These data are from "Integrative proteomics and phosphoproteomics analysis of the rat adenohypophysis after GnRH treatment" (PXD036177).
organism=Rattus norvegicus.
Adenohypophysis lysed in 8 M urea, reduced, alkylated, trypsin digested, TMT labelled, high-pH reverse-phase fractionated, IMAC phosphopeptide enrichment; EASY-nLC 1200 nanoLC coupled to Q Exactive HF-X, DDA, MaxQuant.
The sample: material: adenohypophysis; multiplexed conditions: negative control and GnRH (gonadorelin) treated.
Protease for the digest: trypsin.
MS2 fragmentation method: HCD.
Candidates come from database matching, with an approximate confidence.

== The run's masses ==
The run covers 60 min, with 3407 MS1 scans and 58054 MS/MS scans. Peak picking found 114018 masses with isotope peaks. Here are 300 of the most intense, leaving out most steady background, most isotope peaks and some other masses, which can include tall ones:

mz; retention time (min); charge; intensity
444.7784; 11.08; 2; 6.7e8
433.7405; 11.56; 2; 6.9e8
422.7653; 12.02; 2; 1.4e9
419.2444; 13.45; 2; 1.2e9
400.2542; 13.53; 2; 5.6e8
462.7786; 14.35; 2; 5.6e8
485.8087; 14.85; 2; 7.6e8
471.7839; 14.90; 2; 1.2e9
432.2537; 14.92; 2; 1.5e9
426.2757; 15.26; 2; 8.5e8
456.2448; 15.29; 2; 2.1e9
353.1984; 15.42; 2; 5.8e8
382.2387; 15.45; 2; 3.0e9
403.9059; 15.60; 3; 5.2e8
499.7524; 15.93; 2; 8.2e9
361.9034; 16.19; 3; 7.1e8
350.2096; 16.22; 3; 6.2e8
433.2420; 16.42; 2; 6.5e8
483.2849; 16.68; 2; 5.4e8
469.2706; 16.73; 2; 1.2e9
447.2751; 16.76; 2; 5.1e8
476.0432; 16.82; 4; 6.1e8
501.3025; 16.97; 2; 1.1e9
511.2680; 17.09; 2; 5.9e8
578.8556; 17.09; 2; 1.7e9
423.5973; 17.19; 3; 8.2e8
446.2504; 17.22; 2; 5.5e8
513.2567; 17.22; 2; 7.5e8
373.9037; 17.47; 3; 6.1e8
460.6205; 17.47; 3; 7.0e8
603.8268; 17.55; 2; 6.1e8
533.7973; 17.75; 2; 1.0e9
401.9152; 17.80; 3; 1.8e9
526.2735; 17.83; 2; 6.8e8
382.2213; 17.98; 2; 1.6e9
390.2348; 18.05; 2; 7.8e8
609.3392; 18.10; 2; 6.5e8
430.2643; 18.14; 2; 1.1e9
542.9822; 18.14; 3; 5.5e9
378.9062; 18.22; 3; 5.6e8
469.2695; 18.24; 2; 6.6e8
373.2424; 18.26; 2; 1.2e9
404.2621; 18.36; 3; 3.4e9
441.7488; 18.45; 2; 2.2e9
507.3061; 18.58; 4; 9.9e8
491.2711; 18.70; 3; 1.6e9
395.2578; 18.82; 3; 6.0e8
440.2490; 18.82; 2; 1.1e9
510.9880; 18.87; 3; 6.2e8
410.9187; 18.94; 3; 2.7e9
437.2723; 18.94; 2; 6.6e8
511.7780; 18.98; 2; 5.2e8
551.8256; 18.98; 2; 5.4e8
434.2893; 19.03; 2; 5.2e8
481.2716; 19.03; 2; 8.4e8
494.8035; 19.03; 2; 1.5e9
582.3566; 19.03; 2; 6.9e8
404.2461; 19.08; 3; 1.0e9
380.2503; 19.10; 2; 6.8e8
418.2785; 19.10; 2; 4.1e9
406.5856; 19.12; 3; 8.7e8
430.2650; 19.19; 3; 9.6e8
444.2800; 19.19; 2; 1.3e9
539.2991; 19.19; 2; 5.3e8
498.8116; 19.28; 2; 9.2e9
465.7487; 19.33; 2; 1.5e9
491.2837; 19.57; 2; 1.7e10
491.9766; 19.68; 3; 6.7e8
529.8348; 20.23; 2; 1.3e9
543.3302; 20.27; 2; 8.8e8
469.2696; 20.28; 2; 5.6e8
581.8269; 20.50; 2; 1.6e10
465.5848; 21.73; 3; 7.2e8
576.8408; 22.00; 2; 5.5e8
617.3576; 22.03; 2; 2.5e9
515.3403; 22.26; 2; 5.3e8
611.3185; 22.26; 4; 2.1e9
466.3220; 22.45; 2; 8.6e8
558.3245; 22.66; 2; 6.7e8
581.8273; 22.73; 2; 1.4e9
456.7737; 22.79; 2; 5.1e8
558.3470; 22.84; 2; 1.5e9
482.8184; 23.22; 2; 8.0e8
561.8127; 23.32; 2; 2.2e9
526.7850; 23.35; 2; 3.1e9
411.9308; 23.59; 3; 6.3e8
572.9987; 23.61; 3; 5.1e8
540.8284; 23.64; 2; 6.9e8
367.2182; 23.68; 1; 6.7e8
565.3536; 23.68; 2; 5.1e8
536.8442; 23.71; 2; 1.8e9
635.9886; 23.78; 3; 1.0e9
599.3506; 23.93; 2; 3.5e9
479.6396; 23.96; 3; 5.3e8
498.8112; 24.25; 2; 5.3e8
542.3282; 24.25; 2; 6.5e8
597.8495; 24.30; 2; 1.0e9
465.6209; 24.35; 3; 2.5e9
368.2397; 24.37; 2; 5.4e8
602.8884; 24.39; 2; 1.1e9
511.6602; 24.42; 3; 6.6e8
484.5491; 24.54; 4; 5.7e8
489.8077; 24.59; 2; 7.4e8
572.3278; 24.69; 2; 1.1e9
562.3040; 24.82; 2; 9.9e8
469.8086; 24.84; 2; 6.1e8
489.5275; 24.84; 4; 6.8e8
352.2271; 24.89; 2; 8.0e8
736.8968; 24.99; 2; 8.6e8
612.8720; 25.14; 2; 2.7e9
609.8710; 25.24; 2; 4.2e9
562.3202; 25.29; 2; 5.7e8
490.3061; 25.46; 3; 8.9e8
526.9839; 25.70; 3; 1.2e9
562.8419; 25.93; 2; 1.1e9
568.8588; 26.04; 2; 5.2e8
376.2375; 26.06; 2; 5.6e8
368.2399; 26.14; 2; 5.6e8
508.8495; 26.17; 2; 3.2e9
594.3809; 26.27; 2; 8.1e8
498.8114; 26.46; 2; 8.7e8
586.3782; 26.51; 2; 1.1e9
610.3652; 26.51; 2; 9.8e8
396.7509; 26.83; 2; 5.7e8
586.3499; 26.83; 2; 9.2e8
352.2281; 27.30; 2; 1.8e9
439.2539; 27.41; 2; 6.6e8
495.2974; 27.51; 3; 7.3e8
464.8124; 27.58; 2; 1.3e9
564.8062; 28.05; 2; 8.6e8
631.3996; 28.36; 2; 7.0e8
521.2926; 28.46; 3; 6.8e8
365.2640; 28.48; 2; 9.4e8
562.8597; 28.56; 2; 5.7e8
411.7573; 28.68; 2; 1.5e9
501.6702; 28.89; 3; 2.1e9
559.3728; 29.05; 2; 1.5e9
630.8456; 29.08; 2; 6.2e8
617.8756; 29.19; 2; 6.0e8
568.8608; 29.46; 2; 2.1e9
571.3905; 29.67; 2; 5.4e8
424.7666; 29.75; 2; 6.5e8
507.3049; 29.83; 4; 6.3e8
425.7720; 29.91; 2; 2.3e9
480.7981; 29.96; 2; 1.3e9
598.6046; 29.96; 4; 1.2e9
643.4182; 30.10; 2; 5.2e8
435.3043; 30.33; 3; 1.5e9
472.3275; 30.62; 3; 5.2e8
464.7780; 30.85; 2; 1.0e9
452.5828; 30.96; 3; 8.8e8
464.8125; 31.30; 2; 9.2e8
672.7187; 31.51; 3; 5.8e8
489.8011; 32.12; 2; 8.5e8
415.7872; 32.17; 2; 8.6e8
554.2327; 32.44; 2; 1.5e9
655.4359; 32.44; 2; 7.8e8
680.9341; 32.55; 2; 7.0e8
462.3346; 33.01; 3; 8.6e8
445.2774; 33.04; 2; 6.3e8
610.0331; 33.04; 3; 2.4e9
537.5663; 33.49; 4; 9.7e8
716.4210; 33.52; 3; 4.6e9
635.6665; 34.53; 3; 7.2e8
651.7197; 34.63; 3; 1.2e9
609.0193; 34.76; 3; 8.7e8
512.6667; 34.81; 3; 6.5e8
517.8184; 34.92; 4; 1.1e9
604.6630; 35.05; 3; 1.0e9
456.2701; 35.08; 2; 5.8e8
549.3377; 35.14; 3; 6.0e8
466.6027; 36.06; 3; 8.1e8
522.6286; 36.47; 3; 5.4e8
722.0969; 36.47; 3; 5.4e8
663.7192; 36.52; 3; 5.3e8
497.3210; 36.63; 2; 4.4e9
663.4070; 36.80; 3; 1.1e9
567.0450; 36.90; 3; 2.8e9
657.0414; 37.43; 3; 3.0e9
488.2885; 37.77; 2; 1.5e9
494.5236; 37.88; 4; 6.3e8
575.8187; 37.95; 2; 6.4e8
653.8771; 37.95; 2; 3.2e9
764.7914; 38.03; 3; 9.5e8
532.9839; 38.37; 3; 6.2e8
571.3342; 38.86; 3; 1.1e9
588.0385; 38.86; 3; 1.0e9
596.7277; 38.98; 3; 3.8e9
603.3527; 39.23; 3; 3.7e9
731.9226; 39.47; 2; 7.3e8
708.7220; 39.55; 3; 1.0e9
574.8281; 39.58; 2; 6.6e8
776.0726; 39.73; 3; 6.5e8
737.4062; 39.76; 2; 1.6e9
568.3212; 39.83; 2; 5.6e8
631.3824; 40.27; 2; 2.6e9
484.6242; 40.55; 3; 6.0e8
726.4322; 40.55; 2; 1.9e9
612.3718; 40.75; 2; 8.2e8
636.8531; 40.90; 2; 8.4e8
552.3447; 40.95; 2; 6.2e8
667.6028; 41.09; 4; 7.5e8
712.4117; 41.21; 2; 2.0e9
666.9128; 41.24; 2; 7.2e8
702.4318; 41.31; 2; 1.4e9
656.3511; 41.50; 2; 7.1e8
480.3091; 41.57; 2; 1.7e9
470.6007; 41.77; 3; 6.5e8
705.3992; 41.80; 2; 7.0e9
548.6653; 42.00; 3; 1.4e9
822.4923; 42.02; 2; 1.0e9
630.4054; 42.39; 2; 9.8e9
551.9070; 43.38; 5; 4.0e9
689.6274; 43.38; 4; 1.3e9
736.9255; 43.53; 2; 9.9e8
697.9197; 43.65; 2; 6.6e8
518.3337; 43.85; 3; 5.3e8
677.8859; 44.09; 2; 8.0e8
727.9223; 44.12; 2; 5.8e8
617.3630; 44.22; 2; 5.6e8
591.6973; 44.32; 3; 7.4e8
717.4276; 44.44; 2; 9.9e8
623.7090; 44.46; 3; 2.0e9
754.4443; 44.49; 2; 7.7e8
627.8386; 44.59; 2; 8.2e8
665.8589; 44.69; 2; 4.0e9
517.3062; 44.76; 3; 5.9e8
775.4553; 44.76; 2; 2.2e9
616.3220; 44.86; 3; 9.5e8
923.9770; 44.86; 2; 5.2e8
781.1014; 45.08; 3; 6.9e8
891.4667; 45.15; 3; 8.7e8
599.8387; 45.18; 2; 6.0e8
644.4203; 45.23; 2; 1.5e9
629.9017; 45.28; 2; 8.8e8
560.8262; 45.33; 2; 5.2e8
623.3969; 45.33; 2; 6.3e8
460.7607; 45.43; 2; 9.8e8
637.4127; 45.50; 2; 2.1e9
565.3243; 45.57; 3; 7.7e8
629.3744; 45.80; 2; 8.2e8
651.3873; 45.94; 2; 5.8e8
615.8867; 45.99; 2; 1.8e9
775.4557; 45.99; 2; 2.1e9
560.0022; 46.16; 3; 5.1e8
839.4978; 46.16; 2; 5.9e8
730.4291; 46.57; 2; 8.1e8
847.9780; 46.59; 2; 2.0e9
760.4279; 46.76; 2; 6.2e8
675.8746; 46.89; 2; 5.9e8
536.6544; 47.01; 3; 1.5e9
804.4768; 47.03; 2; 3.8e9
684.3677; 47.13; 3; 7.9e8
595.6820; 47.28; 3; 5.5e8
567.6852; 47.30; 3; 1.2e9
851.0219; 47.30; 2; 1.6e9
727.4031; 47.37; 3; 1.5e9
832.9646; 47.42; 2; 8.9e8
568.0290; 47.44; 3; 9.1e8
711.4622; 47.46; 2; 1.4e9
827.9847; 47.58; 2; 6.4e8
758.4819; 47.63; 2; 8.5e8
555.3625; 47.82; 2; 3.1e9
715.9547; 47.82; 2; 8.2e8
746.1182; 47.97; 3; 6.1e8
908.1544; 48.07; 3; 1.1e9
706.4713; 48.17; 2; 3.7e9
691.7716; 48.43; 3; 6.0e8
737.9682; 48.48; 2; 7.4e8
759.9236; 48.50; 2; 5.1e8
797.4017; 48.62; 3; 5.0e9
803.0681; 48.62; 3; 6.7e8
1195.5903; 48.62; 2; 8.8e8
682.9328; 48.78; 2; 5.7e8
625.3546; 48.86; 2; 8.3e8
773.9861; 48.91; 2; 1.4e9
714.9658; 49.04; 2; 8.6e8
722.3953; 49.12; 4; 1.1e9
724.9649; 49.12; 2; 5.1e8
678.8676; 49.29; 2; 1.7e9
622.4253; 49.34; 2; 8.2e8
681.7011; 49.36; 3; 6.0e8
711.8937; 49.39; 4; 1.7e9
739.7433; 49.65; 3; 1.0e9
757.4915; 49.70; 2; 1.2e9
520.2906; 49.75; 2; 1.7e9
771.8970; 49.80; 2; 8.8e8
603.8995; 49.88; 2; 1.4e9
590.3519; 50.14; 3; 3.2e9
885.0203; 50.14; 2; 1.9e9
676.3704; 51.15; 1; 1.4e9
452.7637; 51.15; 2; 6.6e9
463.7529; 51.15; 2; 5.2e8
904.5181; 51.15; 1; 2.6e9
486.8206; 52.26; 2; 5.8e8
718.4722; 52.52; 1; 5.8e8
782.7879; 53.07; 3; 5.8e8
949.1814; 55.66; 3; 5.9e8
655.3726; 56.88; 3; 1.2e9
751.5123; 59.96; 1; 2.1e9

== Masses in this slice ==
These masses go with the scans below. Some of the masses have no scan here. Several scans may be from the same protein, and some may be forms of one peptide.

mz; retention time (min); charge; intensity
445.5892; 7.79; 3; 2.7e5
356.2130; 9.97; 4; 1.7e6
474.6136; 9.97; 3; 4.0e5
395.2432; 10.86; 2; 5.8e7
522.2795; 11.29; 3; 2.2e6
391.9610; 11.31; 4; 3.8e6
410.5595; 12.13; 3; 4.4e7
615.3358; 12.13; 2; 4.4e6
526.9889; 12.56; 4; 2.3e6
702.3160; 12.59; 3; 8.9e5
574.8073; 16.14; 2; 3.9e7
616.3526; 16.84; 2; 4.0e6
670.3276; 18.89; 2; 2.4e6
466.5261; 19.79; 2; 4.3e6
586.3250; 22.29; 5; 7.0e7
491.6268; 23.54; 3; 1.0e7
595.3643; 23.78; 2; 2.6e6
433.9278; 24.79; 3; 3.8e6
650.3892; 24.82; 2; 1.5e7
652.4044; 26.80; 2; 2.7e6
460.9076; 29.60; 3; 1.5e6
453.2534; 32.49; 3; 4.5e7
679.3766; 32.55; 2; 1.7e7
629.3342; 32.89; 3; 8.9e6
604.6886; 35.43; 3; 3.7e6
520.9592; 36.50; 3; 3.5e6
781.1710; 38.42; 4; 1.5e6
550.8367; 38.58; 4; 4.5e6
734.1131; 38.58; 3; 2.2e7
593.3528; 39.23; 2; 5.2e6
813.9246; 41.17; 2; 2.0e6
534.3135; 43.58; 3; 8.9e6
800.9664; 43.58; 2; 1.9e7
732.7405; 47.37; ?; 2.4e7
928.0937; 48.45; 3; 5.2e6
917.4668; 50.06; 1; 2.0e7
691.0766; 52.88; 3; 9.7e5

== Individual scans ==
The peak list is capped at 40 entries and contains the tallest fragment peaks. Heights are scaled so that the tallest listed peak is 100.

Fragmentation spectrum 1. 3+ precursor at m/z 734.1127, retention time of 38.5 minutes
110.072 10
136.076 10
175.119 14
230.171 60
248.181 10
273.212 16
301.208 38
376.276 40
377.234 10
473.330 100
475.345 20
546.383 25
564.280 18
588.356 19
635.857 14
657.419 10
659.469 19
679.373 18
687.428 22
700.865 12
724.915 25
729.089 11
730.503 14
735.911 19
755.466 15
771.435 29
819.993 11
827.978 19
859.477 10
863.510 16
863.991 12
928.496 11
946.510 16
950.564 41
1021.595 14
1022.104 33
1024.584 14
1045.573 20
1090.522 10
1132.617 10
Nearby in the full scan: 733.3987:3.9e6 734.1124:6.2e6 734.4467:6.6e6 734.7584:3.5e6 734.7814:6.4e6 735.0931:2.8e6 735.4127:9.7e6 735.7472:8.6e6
Peak labels:
230.17: whole tag
273.21: a1
301.21: b1
376.28: y1
475.35: y2
546.38: y3
635.86: b7++
659.47: y4
679.37: b8++
730.50: y5
735.91: b9++
771.44: b10++
827.98: b11++
950.56: y13++
Candidate peptides:
  [TMT6plex]-APQEK[TMT6plex]EESLALAVK[TMT6plex] 99%
Source protein: Glutathione S-transferase alpha-4 (Gsta4, P14942)

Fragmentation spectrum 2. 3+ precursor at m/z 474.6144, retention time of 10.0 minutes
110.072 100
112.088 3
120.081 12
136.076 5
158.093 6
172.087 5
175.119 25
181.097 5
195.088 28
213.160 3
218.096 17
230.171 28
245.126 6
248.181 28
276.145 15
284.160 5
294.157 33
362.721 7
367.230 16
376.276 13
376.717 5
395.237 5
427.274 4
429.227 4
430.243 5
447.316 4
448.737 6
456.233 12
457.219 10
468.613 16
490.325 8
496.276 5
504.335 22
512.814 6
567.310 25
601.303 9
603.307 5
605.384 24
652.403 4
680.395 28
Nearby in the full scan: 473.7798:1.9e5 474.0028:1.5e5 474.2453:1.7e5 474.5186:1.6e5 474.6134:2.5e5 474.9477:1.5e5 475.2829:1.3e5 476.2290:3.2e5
Peak labels:
110.07: imm(H)
230.17: whole tag
284.16: b3++
362.72: y5-H2O++
367.23: b1
376.28: y1
447.32: y2
468.61: parent-H2O+++
496.28: b2
504.34: y3
567.31: b3
605.38: y4
652.40: a4
680.40: b4
Candidate peptides:
  [TMT6plex]-HEAIHTGAK[TMT6plex] 99%
Source protein: MYC associated zinc finger protein (Maz, A0A8I5YBK6)

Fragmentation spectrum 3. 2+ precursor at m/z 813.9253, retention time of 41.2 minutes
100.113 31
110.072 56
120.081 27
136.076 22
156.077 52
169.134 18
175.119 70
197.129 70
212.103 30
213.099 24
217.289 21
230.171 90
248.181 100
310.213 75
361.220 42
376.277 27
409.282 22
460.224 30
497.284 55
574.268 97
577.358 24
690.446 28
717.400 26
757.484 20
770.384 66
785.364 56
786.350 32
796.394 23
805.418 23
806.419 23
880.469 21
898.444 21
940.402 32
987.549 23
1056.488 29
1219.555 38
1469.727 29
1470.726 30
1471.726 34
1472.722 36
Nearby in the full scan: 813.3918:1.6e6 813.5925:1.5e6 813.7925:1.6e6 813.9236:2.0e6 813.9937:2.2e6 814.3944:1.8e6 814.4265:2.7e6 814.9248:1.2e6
Peak labels:
136.08: imm(Y)
175.12: y1
230.17: whole tag
717.40: b5
805.42: parent-NH3++
880.47: b6
Candidate peptides:
  [TMT6plex]-TASVEYLQEMAR 90%
Source protein: Ring finger protein 213 (Rnf213, A0A8I6AKP6)

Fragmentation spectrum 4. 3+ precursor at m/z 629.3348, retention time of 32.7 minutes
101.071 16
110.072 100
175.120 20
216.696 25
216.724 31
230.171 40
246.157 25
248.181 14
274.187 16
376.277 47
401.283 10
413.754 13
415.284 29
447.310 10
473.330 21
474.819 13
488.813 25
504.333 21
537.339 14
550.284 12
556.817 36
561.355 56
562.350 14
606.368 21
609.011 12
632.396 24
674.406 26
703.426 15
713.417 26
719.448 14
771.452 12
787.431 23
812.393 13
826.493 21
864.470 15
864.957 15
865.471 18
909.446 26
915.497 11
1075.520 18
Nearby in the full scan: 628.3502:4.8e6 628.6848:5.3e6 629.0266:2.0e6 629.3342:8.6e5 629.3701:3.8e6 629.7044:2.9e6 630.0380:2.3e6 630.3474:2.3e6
Peak labels:
101.07: imm(Q)
110.07: imm(H)
175.12: y1
230.17: whole tag
274.19: y2
550.28: b7++
674.41: b4
787.43: y7
915.50: y8
1075.52: y9
Candidate peptides:
  [TMT6plex]-TMVLHC[Carbamidomethyl]QLAAEEVR 90%
Source protein: C2CD2-like (C2cd2l, F7EUW3)
Likely interfering peptide: [TMT6plex]-QLQNISQAAAAGGAK[TMT6plex], 3+, precursor 629.37. Ions: y1 376.28, y2 447.31, y3 504.33, y4 561.36, y5 632.40, y6 703.43, b4 713.42, b5 826.49

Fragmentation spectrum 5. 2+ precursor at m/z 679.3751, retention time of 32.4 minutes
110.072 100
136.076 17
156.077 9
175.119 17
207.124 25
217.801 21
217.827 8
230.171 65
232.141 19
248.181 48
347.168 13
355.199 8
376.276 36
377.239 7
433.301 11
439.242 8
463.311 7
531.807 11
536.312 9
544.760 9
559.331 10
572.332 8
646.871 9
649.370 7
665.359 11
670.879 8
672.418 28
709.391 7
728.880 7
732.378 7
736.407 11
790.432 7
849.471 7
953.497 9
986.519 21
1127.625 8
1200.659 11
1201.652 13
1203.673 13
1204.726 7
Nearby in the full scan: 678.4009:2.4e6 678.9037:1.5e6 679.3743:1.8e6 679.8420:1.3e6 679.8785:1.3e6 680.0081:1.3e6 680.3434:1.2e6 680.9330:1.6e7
Peak labels:
110.07: imm(H)
175.12: y1
230.17: whole tag
232.14: y2
347.17: y3
377.24: b1
Candidate peptides:
  [TMT6plex]-FLVVAHDDGR 90%
Source protein: Fascin (Fscn1, P85845)

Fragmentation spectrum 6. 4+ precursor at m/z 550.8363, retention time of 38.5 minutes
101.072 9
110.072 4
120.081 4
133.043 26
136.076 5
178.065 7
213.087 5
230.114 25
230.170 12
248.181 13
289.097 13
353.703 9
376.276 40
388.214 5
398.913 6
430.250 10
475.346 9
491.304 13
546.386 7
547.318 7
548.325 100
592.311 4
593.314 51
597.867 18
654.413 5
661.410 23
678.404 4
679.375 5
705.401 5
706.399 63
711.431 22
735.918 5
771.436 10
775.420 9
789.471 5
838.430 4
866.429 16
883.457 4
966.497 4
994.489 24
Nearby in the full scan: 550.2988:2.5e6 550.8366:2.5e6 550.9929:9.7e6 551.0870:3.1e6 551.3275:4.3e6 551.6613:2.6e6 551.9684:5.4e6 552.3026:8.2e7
The same neutral mass as scan 1, in a different charge state and at about the same time. The peaks in common include scan 1's b8++, b9++, b10++, y1, y2 and y3.
Peak labels:
101.07: imm(Q)
230.17: whole tag
376.28: y1
475.35: y2
546.39: y3
679.38: b8++
735.92: b9++
771.44: b10++
Candidate peptides:
  [TMT6plex]-APQEK[TMT6plex]EESLALAVK[TMT6plex] 90%
Source protein: Glutathione S-transferase alpha-4 (Gsta4, P14942)

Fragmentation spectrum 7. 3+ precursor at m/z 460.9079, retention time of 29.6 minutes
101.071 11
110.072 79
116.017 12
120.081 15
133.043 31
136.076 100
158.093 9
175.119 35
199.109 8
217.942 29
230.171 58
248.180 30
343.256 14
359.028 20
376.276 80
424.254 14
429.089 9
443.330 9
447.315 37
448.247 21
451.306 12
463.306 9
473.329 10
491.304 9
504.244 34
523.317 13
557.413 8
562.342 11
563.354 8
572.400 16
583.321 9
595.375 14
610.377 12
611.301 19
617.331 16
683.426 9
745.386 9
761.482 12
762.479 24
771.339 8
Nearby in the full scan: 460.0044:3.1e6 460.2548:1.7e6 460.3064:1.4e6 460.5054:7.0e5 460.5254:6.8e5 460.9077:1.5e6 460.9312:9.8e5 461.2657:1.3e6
Peak labels:
133.04: imm(C(cam))
136.08: imm(Y)
230.17: whole tag
376.28: y1
447.32: y2
448.25: b2
610.38: y3
611.30: b3
771.34: b4
Candidate peptides:
  [TMT6plex]-MSYC[Carbamidomethyl]YAK[TMT6plex] 95%
Source protein: Fibrillin-1 (Fbn1, A6HPX0)

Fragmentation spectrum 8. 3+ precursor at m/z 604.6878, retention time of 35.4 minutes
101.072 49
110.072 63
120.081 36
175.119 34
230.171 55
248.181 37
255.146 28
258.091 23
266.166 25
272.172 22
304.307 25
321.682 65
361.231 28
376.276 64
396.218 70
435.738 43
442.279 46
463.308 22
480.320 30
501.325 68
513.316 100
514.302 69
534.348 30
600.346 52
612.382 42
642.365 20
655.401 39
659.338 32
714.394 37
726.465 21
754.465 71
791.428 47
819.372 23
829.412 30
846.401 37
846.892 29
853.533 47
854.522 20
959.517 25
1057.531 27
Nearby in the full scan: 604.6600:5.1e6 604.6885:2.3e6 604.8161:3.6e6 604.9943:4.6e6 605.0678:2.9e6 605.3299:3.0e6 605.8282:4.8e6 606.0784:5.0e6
Peak labels:
230.17: whole tag
376.28: y1
396.22: y5++
463.31: y2
501.33: b3
534.35: y3
655.40: b5
754.47: b6
791.43: y5
853.53: b7
959.52: y7
Candidate peptides:
  [TMT6plex]-TVAPGVVPAPC[Carbamidomethyl]ASK[TMT6plex] 99%
Source protein: Copine-7 (Cpne7, H1UBN0)
Likely interfering peptide: [TMT6plex]-FHQLDIDNPQSIR, 3+, precursor 604.66. Ions: y1 175.12, y5 600.35, y6 714.39, y7 829.41, y9 1057.53

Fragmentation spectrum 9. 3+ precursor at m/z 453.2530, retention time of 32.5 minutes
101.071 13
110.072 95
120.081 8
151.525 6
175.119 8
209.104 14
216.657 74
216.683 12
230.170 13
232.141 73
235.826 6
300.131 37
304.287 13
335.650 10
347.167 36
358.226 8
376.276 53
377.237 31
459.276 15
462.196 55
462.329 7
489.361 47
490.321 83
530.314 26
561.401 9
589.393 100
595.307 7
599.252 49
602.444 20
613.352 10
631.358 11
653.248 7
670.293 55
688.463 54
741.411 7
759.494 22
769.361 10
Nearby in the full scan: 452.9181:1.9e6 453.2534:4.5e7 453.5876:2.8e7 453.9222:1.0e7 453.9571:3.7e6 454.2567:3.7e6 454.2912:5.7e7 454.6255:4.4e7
Same neutral mass as scan 5, in a different charge state and at about the same time. Shared peaks include scan 5's b1, y1, y2 and y3.
Peak labels:
110.07: imm(H)
120.08: imm(F)
175.12: y1
209.10: internal AH
230.17: whole tag
232.14: y2
300.13: y5++
335.65: y6++
347.17: y3
377.24: b1
462.20: y4
462.33: a2
490.32: b2
561.40: a3
589.39: b3
599.25: y5
670.29: y6
688.46: b4
759.49: b5
769.36: y7
Candidate peptides:
  [TMT6plex]-FLVVAHDDGR 99%
Source protein: Fascin (Fscn1, P85845)

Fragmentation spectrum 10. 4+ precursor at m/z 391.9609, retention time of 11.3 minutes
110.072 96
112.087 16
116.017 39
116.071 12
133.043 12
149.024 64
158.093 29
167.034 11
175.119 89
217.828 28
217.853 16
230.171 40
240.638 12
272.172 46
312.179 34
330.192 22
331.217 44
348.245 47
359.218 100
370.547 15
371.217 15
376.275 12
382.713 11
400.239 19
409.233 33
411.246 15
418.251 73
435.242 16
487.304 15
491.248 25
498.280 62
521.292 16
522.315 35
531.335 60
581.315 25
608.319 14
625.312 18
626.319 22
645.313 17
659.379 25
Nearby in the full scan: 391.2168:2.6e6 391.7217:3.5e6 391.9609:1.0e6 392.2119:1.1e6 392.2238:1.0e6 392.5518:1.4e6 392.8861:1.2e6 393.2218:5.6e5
Peak labels:
110.07: imm(H)
112.09: imm(R-NH3)
133.04: imm(C(cam))
158.09: y1-NH3
175.12: y1
230.17: whole tag
272.17: y2
330.19: y5++
331.22: b1
371.22: y6-NH3++
409.23: y3
435.24: y7-NH3++
491.25: b2
522.32: y4
659.38: y5
Candidate peptides:
  [TMT6plex]-TC[Carbamidomethyl]STQVHLHPR 99%
Source protein: Small ribosomal subunit protein eS1 (Cyld, Q6TXJ6)

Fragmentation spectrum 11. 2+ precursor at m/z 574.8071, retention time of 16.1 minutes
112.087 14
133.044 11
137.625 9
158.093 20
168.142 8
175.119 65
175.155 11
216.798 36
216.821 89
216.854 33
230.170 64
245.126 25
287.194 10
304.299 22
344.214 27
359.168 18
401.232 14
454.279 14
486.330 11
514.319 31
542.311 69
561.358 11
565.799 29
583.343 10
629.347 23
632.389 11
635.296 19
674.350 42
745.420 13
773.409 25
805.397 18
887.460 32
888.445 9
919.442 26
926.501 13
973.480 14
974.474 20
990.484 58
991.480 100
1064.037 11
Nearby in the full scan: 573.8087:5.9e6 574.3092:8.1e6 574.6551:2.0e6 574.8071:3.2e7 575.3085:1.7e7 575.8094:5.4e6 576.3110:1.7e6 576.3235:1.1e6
Peak labels:
112.09: imm(R-NH3)
133.04: imm(C(cam))
158.09: y1-NH3
175.12: y1
230.17: whole tag
245.13: y2-NH3
344.21: b1
359.17: y3-NH3
401.23: b2
486.33: a3
514.32: b3
565.80: parent-H2O++
635.30: y5
674.35: b4
745.42: a5
773.41: b5
805.40: y7
887.46: b6
Candidate peptides:
  [TMT6plex]-NGLC[Carbamidomethyl]VNSR 99%
Source protein: Fibrillin-1 (Fbn1, A6HPX0)

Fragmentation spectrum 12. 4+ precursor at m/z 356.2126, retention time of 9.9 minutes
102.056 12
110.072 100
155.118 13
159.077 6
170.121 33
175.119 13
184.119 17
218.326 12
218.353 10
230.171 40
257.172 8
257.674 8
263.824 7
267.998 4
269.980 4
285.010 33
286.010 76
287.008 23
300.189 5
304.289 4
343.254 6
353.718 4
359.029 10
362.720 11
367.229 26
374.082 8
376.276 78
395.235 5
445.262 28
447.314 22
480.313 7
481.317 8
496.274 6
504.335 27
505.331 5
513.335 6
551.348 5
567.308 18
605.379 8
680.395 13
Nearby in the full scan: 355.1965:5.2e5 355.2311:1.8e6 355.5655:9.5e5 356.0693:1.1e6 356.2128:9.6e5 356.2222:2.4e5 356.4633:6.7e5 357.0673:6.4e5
The same neutral mass as scan 2, at another charge and at about the same time. The peaks in common include scan 2's b1, b2, b3, b4, y1, y2, y3 and y4.
Peak labels:
102.06: imm(E)
110.07: imm(H)
159.08: internal TG
184.12: b1++
230.17: whole tag
362.72: y5-H2O++
367.23: b1
376.28: y1
447.31: y2
496.27: b2
504.34: y3
567.31: b3
605.38: y4
680.40: b4
Candidate peptides:
  [TMT6plex]-HEAIHTGAK[TMT6plex] 99%
Source protein: MYC associated zinc finger protein (Maz, A0A8I5YBK6)

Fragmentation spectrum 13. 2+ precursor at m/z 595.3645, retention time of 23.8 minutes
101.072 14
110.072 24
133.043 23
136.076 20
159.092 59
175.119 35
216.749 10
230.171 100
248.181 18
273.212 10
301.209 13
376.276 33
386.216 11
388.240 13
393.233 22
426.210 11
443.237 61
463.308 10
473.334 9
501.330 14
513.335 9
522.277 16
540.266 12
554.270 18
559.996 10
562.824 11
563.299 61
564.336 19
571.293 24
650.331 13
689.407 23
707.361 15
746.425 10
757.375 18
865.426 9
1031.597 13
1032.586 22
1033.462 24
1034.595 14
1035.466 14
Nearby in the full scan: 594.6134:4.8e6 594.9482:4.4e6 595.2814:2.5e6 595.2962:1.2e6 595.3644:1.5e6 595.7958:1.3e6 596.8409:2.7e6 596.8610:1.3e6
Peak labels:
230.17: whole tag
273.21: a1
301.21: b1
376.28: y1
388.24: b2
393.23: y5-NH3++
463.31: y2
473.33: a3
501.33: b3
689.41: y4
Candidate peptides:
  [TMT6plex]-ASLPESK[TMT6plex] 55%
Source protein: Ring finger protein 213 (Rnf213, A0A8I6AKP6), if the peptide is right
Likely interfering peptide: [TMT6plex]-YEQGTGC[Carbamidomethyl]WQGPNR, 3+, precursor 594.61. Ions: y1 175.12, y3 386.22, y4 443.24, b2 522.28, y5 571.29, b4 707.36, y6 757.38, b6 865.43

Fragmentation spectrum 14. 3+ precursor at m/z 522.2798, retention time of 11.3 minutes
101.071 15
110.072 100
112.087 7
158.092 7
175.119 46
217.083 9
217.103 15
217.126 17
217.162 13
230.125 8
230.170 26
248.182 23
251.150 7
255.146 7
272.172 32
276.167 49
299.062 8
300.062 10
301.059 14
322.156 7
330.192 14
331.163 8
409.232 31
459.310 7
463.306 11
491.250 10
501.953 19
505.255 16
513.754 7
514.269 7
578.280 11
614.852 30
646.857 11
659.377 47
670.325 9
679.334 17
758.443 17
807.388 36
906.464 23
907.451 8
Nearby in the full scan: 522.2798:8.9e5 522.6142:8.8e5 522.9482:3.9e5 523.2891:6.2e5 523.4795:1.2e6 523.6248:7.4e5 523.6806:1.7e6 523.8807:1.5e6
The same neutral mass as scan 10, at another charge and at about the same time. Recurring here: scan 10's b2, y1, y2, y3, y5 and y5++.
Peak labels:
101.07: imm(Q)
110.07: imm(H)
112.09: imm(R-NH3)
158.09: y1-NH3
175.12: y1
230.17: whole tag
251.15: internal HL
255.15: y2-NH3
272.17: y2
330.19: y5++
409.23: y3
491.25: b2
513.75: b7-NH3++
578.28: b3
659.38: y5
679.33: b4
758.44: y6
807.39: b5
906.46: b6
Candidate peptides:
  [TMT6plex]-TC[Carbamidomethyl]STQVHLHPR 99%
Source protein: Small ribosomal subunit protein eS1 (Cyld, Q6TXJ6)

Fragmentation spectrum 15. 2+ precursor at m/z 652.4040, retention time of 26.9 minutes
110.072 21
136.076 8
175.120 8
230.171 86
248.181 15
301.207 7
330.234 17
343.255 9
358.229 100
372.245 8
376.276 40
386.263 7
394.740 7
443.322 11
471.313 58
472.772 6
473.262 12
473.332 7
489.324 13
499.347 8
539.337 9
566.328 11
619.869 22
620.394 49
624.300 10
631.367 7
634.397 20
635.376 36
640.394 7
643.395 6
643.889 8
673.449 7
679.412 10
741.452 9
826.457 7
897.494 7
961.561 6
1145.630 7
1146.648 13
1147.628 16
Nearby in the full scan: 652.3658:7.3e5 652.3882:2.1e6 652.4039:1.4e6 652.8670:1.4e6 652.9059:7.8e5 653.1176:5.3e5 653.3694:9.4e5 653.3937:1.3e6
Peak labels:
230.17: whole tag
343.26: b1
376.28: y1
472.77: y7-NH3++
489.32: a3
631.37: b4
643.40: parent-H2O++
643.89: parent-NH3++
673.45: y4
961.56: y7
Candidate peptides:
  [TMT6plex]-ISSNPVTK[TMT6plex] 90%
Source protein: Ring finger protein 213 (Rnf213, A0A8I6AKP6)

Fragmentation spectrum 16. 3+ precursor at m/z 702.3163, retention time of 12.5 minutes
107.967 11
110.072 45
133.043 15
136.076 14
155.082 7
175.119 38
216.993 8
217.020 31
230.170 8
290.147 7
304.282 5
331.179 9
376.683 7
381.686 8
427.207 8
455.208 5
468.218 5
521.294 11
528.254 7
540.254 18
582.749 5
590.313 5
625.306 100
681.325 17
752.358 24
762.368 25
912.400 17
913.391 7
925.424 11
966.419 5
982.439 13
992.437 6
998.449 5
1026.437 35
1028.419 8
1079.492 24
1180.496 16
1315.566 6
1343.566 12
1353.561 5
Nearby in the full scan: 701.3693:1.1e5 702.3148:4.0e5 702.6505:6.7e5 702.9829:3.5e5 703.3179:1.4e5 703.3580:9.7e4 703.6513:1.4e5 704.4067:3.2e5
Peak labels:
110.07: imm(H)
133.04: imm(C(cam))
136.08: imm(Y)
155.08: internal PG
175.12: y1
230.17: whole tag
290.15: y2
381.69: y6++
427.21: y3
521.29: b2
528.25: y4
540.25: y9++
625.31: y5
681.33: b3
752.36: b4
762.37: y6
912.40: b5
925.42: y7
982.44: y8
1026.44: b6
1079.49: y9
1180.50: b8
1343.57: b9
1353.56: y11
Candidate peptides:
  [TMT6plex]-YQC[Carbamidomethyl]AC[Carbamidomethyl]NPGYHPTHDR 99%
Source protein: Fibrillin-1 (Fbn1, A6HPX0)

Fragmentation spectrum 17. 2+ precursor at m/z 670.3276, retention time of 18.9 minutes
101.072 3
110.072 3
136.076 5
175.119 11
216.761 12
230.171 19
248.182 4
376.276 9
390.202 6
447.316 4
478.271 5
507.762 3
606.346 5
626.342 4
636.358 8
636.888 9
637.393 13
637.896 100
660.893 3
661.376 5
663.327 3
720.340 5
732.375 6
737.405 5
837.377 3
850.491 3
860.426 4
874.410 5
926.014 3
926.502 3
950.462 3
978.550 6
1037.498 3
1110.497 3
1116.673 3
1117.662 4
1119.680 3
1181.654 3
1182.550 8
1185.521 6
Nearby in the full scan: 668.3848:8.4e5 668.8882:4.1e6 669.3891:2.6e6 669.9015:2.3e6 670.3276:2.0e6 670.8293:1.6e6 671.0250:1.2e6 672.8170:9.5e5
Peak labels:
101.07: imm(Q)
136.08: imm(Y)
175.12: y1
230.17: whole tag
390.20: b1
663.33: b3
720.34: b4
837.38: y7
874.41: b6
950.46: y8
Candidate peptides:
  [TMT6plex]-C[Carbamidomethyl]IC[Carbamidomethyl]GPGYQR 85%
Source protein: Fibrillin-1 (Fbn1, A6HPX0)

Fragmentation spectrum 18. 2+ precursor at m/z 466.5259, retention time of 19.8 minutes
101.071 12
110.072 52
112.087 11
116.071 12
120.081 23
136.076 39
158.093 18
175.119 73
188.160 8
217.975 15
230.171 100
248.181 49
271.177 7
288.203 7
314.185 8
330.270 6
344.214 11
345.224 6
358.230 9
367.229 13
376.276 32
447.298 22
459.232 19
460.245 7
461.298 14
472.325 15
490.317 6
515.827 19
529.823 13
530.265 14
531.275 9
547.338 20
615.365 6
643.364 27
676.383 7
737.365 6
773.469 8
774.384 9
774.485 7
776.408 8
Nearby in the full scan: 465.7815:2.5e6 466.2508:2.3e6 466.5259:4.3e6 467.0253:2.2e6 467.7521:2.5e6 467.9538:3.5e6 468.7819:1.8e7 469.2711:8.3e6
Peak labels: none
Candidate peptides: none found

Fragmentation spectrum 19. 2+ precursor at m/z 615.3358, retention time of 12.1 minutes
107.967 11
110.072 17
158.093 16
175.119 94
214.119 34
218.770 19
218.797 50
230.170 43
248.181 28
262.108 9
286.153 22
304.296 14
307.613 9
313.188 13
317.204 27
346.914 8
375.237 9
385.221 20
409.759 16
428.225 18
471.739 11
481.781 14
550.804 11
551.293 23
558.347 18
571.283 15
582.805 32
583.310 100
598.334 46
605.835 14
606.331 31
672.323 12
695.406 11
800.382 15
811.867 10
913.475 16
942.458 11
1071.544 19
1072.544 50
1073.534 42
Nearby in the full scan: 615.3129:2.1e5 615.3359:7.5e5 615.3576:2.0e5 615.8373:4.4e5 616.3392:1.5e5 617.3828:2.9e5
Peak labels:
110.07: imm(H)
158.09: y1-NH3
175.12: y1
230.17: whole tag
317.20: b1
375.24: y3
428.23: b5++
471.74: b6++
558.35: b3
606.33: parent-H2O++
672.32: y5
695.41: b4
800.38: y6
913.48: y7
942.46: b6
Candidate peptides:
  [TMT6plex]-SIQHC[Carbamidomethyl]SIR 99%
Source protein: Fibrillin-1 (Fbn1, A6HPX0)

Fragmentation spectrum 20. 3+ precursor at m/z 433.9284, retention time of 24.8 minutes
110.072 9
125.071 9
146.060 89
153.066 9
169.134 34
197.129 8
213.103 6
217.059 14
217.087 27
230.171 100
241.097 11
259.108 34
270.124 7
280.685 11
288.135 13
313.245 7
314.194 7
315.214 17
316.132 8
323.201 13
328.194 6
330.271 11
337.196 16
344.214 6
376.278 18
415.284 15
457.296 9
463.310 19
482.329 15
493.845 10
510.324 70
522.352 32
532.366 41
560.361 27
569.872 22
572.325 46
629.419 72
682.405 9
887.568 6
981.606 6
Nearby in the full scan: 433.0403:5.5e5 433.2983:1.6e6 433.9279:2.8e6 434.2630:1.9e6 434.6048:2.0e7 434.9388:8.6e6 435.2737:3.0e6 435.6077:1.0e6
Peak labels:
230.17: whole tag
280.69: y3++
344.21: b1
376.28: y1
457.30: b2
463.31: y2
560.36: y3
572.33: b3
Candidate peptides:
  [TMT6plex]-NLDPAPSK[TMT6plex] 99%
Source protein: Solute carrier family 37 member 4 (Slc37a4, A0A0G2JTY3)

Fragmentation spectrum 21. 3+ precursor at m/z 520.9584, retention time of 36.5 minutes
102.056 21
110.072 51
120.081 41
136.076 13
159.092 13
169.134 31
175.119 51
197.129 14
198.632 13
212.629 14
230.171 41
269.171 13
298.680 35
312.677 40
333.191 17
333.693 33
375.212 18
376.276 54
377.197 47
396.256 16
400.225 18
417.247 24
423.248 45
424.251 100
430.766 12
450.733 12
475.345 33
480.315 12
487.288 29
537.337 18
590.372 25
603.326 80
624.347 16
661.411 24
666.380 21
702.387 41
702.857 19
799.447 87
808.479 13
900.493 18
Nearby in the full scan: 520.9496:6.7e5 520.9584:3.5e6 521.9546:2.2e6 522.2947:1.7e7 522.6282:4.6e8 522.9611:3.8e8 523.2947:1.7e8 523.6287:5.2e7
Peak labels:
102.06: imm(E)
110.07: imm(H)
120.08: imm(F)
159.09: imm(W)
230.17: whole tag
312.68: b3++
376.28: y1
377.20: b4++
450.73: b5++
475.35: y2
487.29: b2
590.37: y3
624.35: b3
661.41: y4
808.48: y5
Candidate peptides:
  [TMT6plex]-WAHEFADVK[TMT6plex] 99%
Source protein: Ring finger protein 213 (Rnf213, A0A8I6AKP6)

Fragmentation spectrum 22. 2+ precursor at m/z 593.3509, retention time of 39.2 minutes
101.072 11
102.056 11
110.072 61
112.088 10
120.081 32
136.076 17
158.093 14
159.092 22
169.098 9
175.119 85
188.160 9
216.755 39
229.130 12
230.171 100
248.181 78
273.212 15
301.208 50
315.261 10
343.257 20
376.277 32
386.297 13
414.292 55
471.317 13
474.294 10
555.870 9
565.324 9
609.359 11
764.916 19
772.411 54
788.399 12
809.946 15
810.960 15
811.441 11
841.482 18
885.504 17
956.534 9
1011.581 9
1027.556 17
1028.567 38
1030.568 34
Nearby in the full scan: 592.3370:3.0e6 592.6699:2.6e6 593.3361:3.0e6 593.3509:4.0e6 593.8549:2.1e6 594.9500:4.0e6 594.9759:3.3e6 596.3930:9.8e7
Peak labels:
112.09: imm(R-NH3)
158.09: y1-NH3
159.09: imm(W)
175.12: y1
229.13: y2-NH3
230.17: whole tag
273.21: a1
301.21: b1
386.30: a2
414.29: b2
772.41: y7
841.48: b6
885.50: y8
1011.58: b8
Candidate peptides:
  [TMT6plex]-ALPGWSVAR 99%
Source protein: Putative GTP-binding protein 6 (Gtpbp6, A0A8I5ZU18)

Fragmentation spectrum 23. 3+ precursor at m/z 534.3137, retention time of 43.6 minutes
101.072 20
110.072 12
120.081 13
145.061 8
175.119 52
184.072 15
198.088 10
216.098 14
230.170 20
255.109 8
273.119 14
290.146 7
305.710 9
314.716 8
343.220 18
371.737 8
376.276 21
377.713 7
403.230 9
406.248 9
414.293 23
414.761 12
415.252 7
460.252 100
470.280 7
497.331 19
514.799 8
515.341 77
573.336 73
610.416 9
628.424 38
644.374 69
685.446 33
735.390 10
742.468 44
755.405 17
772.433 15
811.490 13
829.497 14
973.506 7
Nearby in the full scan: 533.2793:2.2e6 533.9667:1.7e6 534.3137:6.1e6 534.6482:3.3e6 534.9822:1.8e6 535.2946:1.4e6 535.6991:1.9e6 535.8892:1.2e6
Peak labels:
101.07: imm(Q)
145.06: internal GS
175.12: y1
198.09: internal SQ-H2O
216.10: internal SQ
230.17: whole tag
273.12: y2-NH3
290.15: y2
377.71: y7-H2O++
403.23: y3
414.29: b2
460.25: y4
497.33: b3-H2O
515.34: b3
573.34: y5
610.42: b4-H2O
628.42: b4
644.37: y6
685.45: b5
742.47: b6
755.41: y7-NH3
772.43: y7
811.49: b7-H2O
829.50: b7
973.51: y10
Candidate peptides:
  [TMT6plex]-LATLGGSQALGLDR 99%
Source protein: Guanine deaminase (Gda, Q9WTT6)

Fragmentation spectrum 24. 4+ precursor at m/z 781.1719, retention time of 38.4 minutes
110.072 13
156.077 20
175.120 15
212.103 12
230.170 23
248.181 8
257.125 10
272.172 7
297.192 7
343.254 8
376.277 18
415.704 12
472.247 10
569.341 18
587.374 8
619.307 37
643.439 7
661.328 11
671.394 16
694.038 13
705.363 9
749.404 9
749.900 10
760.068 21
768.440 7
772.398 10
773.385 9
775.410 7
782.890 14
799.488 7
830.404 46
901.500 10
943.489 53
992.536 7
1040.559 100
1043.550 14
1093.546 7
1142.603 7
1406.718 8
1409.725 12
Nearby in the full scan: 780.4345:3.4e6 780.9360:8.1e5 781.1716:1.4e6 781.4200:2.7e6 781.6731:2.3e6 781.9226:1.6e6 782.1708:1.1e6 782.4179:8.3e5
Peak labels:
175.12: y1
212.10: internal PGG
230.17: whole tag
272.17: y2
569.34: y5
619.31: b4
671.39: internal PSEK[TMT6plex]
694.04: y17+++
705.36: y13++
768.44: y7
773.39: b6
830.40: b7
943.49: b8
1040.56: y17++
1409.73: y13
Candidate peptides:
  [TMT6plex]-AC[Carbamidomethyl]SAPGGLVPSEK[TMT6plex]PPTMSQAQPSIPR 90%
Source protein: C2CD2-like (C2cd2l, F7EUW3)

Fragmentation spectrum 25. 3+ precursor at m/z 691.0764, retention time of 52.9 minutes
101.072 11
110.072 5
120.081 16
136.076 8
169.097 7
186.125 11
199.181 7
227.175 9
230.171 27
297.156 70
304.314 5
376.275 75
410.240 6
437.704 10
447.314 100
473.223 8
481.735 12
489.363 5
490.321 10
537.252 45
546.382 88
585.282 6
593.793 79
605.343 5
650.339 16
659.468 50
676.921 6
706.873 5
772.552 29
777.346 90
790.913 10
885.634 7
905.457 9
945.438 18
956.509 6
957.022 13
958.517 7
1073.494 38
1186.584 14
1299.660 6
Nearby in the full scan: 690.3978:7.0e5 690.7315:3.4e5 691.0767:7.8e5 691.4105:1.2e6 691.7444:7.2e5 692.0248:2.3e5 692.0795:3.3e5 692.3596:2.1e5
Peak labels:
101.07: imm(Q)
169.10: internal PA
199.18: internal LL-CO
227.18: internal LL
230.17: whole tag
297.16: internal PAQ
376.28: y1
410.24: internal PAQL
447.31: y2
546.38: y3
659.47: y4
772.55: y5
777.35: b5
885.63: y6
945.44: b7
1073.49: b8
1186.58: b9
1299.66: b10
Candidate peptides:
  [TMT6plex]-SDESEPAQLLLLVAK[TMT6plex] 99%
Source protein: Centrosomal protein 250 (Cep250, F1M7J7)

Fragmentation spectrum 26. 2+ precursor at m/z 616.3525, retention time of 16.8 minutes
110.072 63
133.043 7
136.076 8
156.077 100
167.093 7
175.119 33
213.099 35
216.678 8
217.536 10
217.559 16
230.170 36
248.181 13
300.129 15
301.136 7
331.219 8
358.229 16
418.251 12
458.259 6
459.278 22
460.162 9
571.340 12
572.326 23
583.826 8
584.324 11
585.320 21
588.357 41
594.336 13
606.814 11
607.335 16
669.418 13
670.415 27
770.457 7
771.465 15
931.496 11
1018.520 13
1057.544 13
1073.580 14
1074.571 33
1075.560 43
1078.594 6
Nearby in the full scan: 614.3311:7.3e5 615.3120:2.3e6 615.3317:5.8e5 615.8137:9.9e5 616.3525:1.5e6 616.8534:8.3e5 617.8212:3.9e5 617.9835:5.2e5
Peak labels:
175.12: y1
230.17: whole tag
458.26: b3
571.34: b4
670.42: b5
771.47: b6
Candidate peptides:
  [TMT6plex]-GGNLVTGTQR 90%
Source protein: KH and NYN domain containing (Khnyn, A0ABK0LZS8)

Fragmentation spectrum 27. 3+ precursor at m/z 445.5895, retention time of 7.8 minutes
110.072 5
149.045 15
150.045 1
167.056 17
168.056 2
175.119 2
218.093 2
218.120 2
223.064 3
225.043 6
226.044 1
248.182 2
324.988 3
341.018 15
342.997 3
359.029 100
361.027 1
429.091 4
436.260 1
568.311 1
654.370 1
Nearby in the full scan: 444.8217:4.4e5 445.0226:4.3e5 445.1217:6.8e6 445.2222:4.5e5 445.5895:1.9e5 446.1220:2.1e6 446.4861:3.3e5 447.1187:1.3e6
Peak labels:
110.07: imm(H)
175.12: y1
568.31: b3
654.37: y5
Candidate peptides:
  [TMT6plex]-NSHLITHQR 90%
Source protein: Zfp9 protein (Zfp9, B2GV60)

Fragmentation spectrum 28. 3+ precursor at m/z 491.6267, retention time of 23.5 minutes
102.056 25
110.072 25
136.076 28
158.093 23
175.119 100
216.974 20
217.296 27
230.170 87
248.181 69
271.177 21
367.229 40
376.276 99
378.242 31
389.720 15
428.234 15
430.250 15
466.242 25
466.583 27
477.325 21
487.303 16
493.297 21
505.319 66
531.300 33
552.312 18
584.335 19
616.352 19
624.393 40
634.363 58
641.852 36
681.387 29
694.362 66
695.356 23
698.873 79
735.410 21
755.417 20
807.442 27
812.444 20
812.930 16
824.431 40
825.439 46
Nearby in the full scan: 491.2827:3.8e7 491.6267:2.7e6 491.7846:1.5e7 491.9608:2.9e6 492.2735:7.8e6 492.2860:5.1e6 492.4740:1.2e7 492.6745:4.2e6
Peak labels:
110.07: imm(H)
230.17: whole tag
367.23: b1
376.28: y1
389.72: b5++
477.33: y2
624.39: y3
681.39: b4
Candidate peptides:
  [TMT6plex]-HVTNPAFTK[TMT6plex] 90%
Source protein: SWI/SNF related, matrix associated, actin dependent regulator of chromatin, subfamily c, member 1 (Predicted), isoform CRA_a (Smarcc1, A6I3D4)

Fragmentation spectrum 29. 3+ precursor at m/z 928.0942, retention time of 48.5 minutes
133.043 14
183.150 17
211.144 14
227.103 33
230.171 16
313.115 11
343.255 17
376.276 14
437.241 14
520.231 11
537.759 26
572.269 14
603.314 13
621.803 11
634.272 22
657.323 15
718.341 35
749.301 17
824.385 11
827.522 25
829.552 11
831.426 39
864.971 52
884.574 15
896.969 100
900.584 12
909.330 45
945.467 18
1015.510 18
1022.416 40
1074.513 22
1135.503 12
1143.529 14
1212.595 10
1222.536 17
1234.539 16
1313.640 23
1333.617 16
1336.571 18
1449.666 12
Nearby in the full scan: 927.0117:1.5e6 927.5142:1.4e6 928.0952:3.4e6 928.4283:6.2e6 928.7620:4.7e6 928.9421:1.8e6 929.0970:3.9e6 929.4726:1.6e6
Peak labels:
133.04: imm(C(cam))
230.17: whole tag
520.23: y4
603.31: b3
634.27: y5
718.34: b4
749.30: y6
831.43: b5
909.33: y7
945.47: b6
1022.42: y8
1074.51: b7
1135.50: y9
1222.54: y10
1234.54: b8
1333.62: b9
1336.57: y11
1449.67: y12
Candidate peptides:
  [TMT6plex]-NC[Carbamidomethyl]VDINEC[Carbamidomethyl]VLNSLLC[Carbamidomethyl]DNGQC[Carbamidomethyl]R 99%
Source protein: Fibrillin-1 (Fbn1, A6HPX0)

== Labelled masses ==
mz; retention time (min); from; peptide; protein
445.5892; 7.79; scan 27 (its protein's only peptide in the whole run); [TMT6plex]-NSHLITHQR; Zfp9 (rests on one peptide)
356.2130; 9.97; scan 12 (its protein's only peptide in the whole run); [TMT6plex]-HEAIHTGAK[TMT6plex]; Maz (rests on one peptide)
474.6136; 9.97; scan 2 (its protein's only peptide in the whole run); [TMT6plex]-HEAIHTGAK[TMT6plex]; Maz (rests on one peptide)
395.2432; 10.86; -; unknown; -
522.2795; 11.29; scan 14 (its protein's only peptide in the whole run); [TMT6plex]-TC[Carbamidomethyl]STQVHLHPR; Cyld (rests on one peptide)
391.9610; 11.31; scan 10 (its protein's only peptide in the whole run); [TMT6plex]-TC[Carbamidomethyl]STQVHLHPR; Cyld (rests on one peptide)
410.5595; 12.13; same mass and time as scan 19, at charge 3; [TMT6plex]-SIQHC[Carbamidomethyl]SIR; Fbn1
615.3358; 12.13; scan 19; [TMT6plex]-SIQHC[Carbamidomethyl]SIR; Fbn1
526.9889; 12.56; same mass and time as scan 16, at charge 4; [TMT6plex]-YQC[Carbamidomethyl]AC[Carbamidomethyl]NPGYHPTHDR; Fbn1
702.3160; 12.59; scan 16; [TMT6plex]-YQC[Carbamidomethyl]AC[Carbamidomethyl]NPGYHPTHDR; Fbn1
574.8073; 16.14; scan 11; [TMT6plex]-NGLC[Carbamidomethyl]VNSR; Fbn1
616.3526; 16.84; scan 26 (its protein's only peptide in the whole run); [TMT6plex]-GGNLVTGTQR; Khnyn (rests on one peptide)
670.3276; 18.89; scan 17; [TMT6plex]-C[Carbamidomethyl]IC[Carbamidomethyl]GPGYQR; Fbn1
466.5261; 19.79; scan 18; unknown; -
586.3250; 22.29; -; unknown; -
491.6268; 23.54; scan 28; [TMT6plex]-HVTNPAFTK[TMT6plex]; Smarcc1
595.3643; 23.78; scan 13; [TMT6plex]-ASLPESK[TMT6plex] (uncertain); Rnf213, if the peptide is right
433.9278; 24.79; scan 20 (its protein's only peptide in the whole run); [TMT6plex]-NLDPAPSK[TMT6plex]; Slc37a4 (rests on one peptide)
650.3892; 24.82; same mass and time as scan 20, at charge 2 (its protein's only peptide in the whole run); [TMT6plex]-NLDPAPSK[TMT6plex]; Slc37a4 (rests on one peptide)
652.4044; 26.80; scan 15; [TMT6plex]-ISSNPVTK[TMT6plex]; Rnf213
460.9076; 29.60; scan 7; [TMT6plex]-MSYC[Carbamidomethyl]YAK[TMT6plex]; Fbn1
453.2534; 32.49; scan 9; [TMT6plex]-FLVVAHDDGR; Fscn1
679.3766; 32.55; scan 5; [TMT6plex]-FLVVAHDDGR; Fscn1
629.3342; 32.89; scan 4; [TMT6plex]-TMVLHC[Carbamidomethyl]QLAAEEVR; C2cd2l
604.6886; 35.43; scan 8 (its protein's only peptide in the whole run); [TMT6plex]-TVAPGVVPAPC[Carbamidomethyl]ASK[TMT6plex]; Cpne7 (rests on one peptide)
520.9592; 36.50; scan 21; [TMT6plex]-WAHEFADVK[TMT6plex]; Rnf213
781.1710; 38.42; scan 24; [TMT6plex]-AC[Carbamidomethyl]SAPGGLVPSEK[TMT6plex]PPTMSQAQPSIPR; C2cd2l
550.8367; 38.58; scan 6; [TMT6plex]-APQEK[TMT6plex]EESLALAVK[TMT6plex]; Gsta4
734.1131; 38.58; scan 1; [TMT6plex]-APQEK[TMT6plex]EESLALAVK[TMT6plex]; Gsta4
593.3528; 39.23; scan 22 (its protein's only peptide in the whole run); [TMT6plex]-ALPGWSVAR; Gtpbp6 (rests on one peptide)
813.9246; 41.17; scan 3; [TMT6plex]-TASVEYLQEMAR; Rnf213
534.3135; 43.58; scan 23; [TMT6plex]-LATLGGSQALGLDR; Gda
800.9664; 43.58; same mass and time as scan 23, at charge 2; [TMT6plex]-LATLGGSQALGLDR; Gda
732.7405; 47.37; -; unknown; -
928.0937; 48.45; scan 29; [TMT6plex]-NC[Carbamidomethyl]VDINEC[Carbamidomethyl]VLNSLLC[Carbamidomethyl]DNGQC[Carbamidomethyl]R; Fbn1
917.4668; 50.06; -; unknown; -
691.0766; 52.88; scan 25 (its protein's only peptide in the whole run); [TMT6plex]-SDESEPAQLLLLVAK[TMT6plex]; Cep250 (rests on one peptide)

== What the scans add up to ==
- Scans 3, 15 and 21: 3 peptides of Ring finger protein 213 (Rnf213, A0A8I6AKP6). These scans cover residues 3163-3171, 4179-4190 and 4662-4669 of its 5158 residues. Scan 13 may belong here too.
- Scans 4 and 24: 2 peptides of C2CD2-like (C2cd2l, F7EUW3). These scans cover residues 149-162 and 259-284 of its 708 residues.
- Scans 7, 11, 16, 17, 19 and 29: 6 peptides of Fibrillin-1 (Fbn1, A6HPX0). These scans cover residues 115-122, 763-783, 924-931, 1179-1193, 2059-2065 and 2275-2283 of its 2872 residues.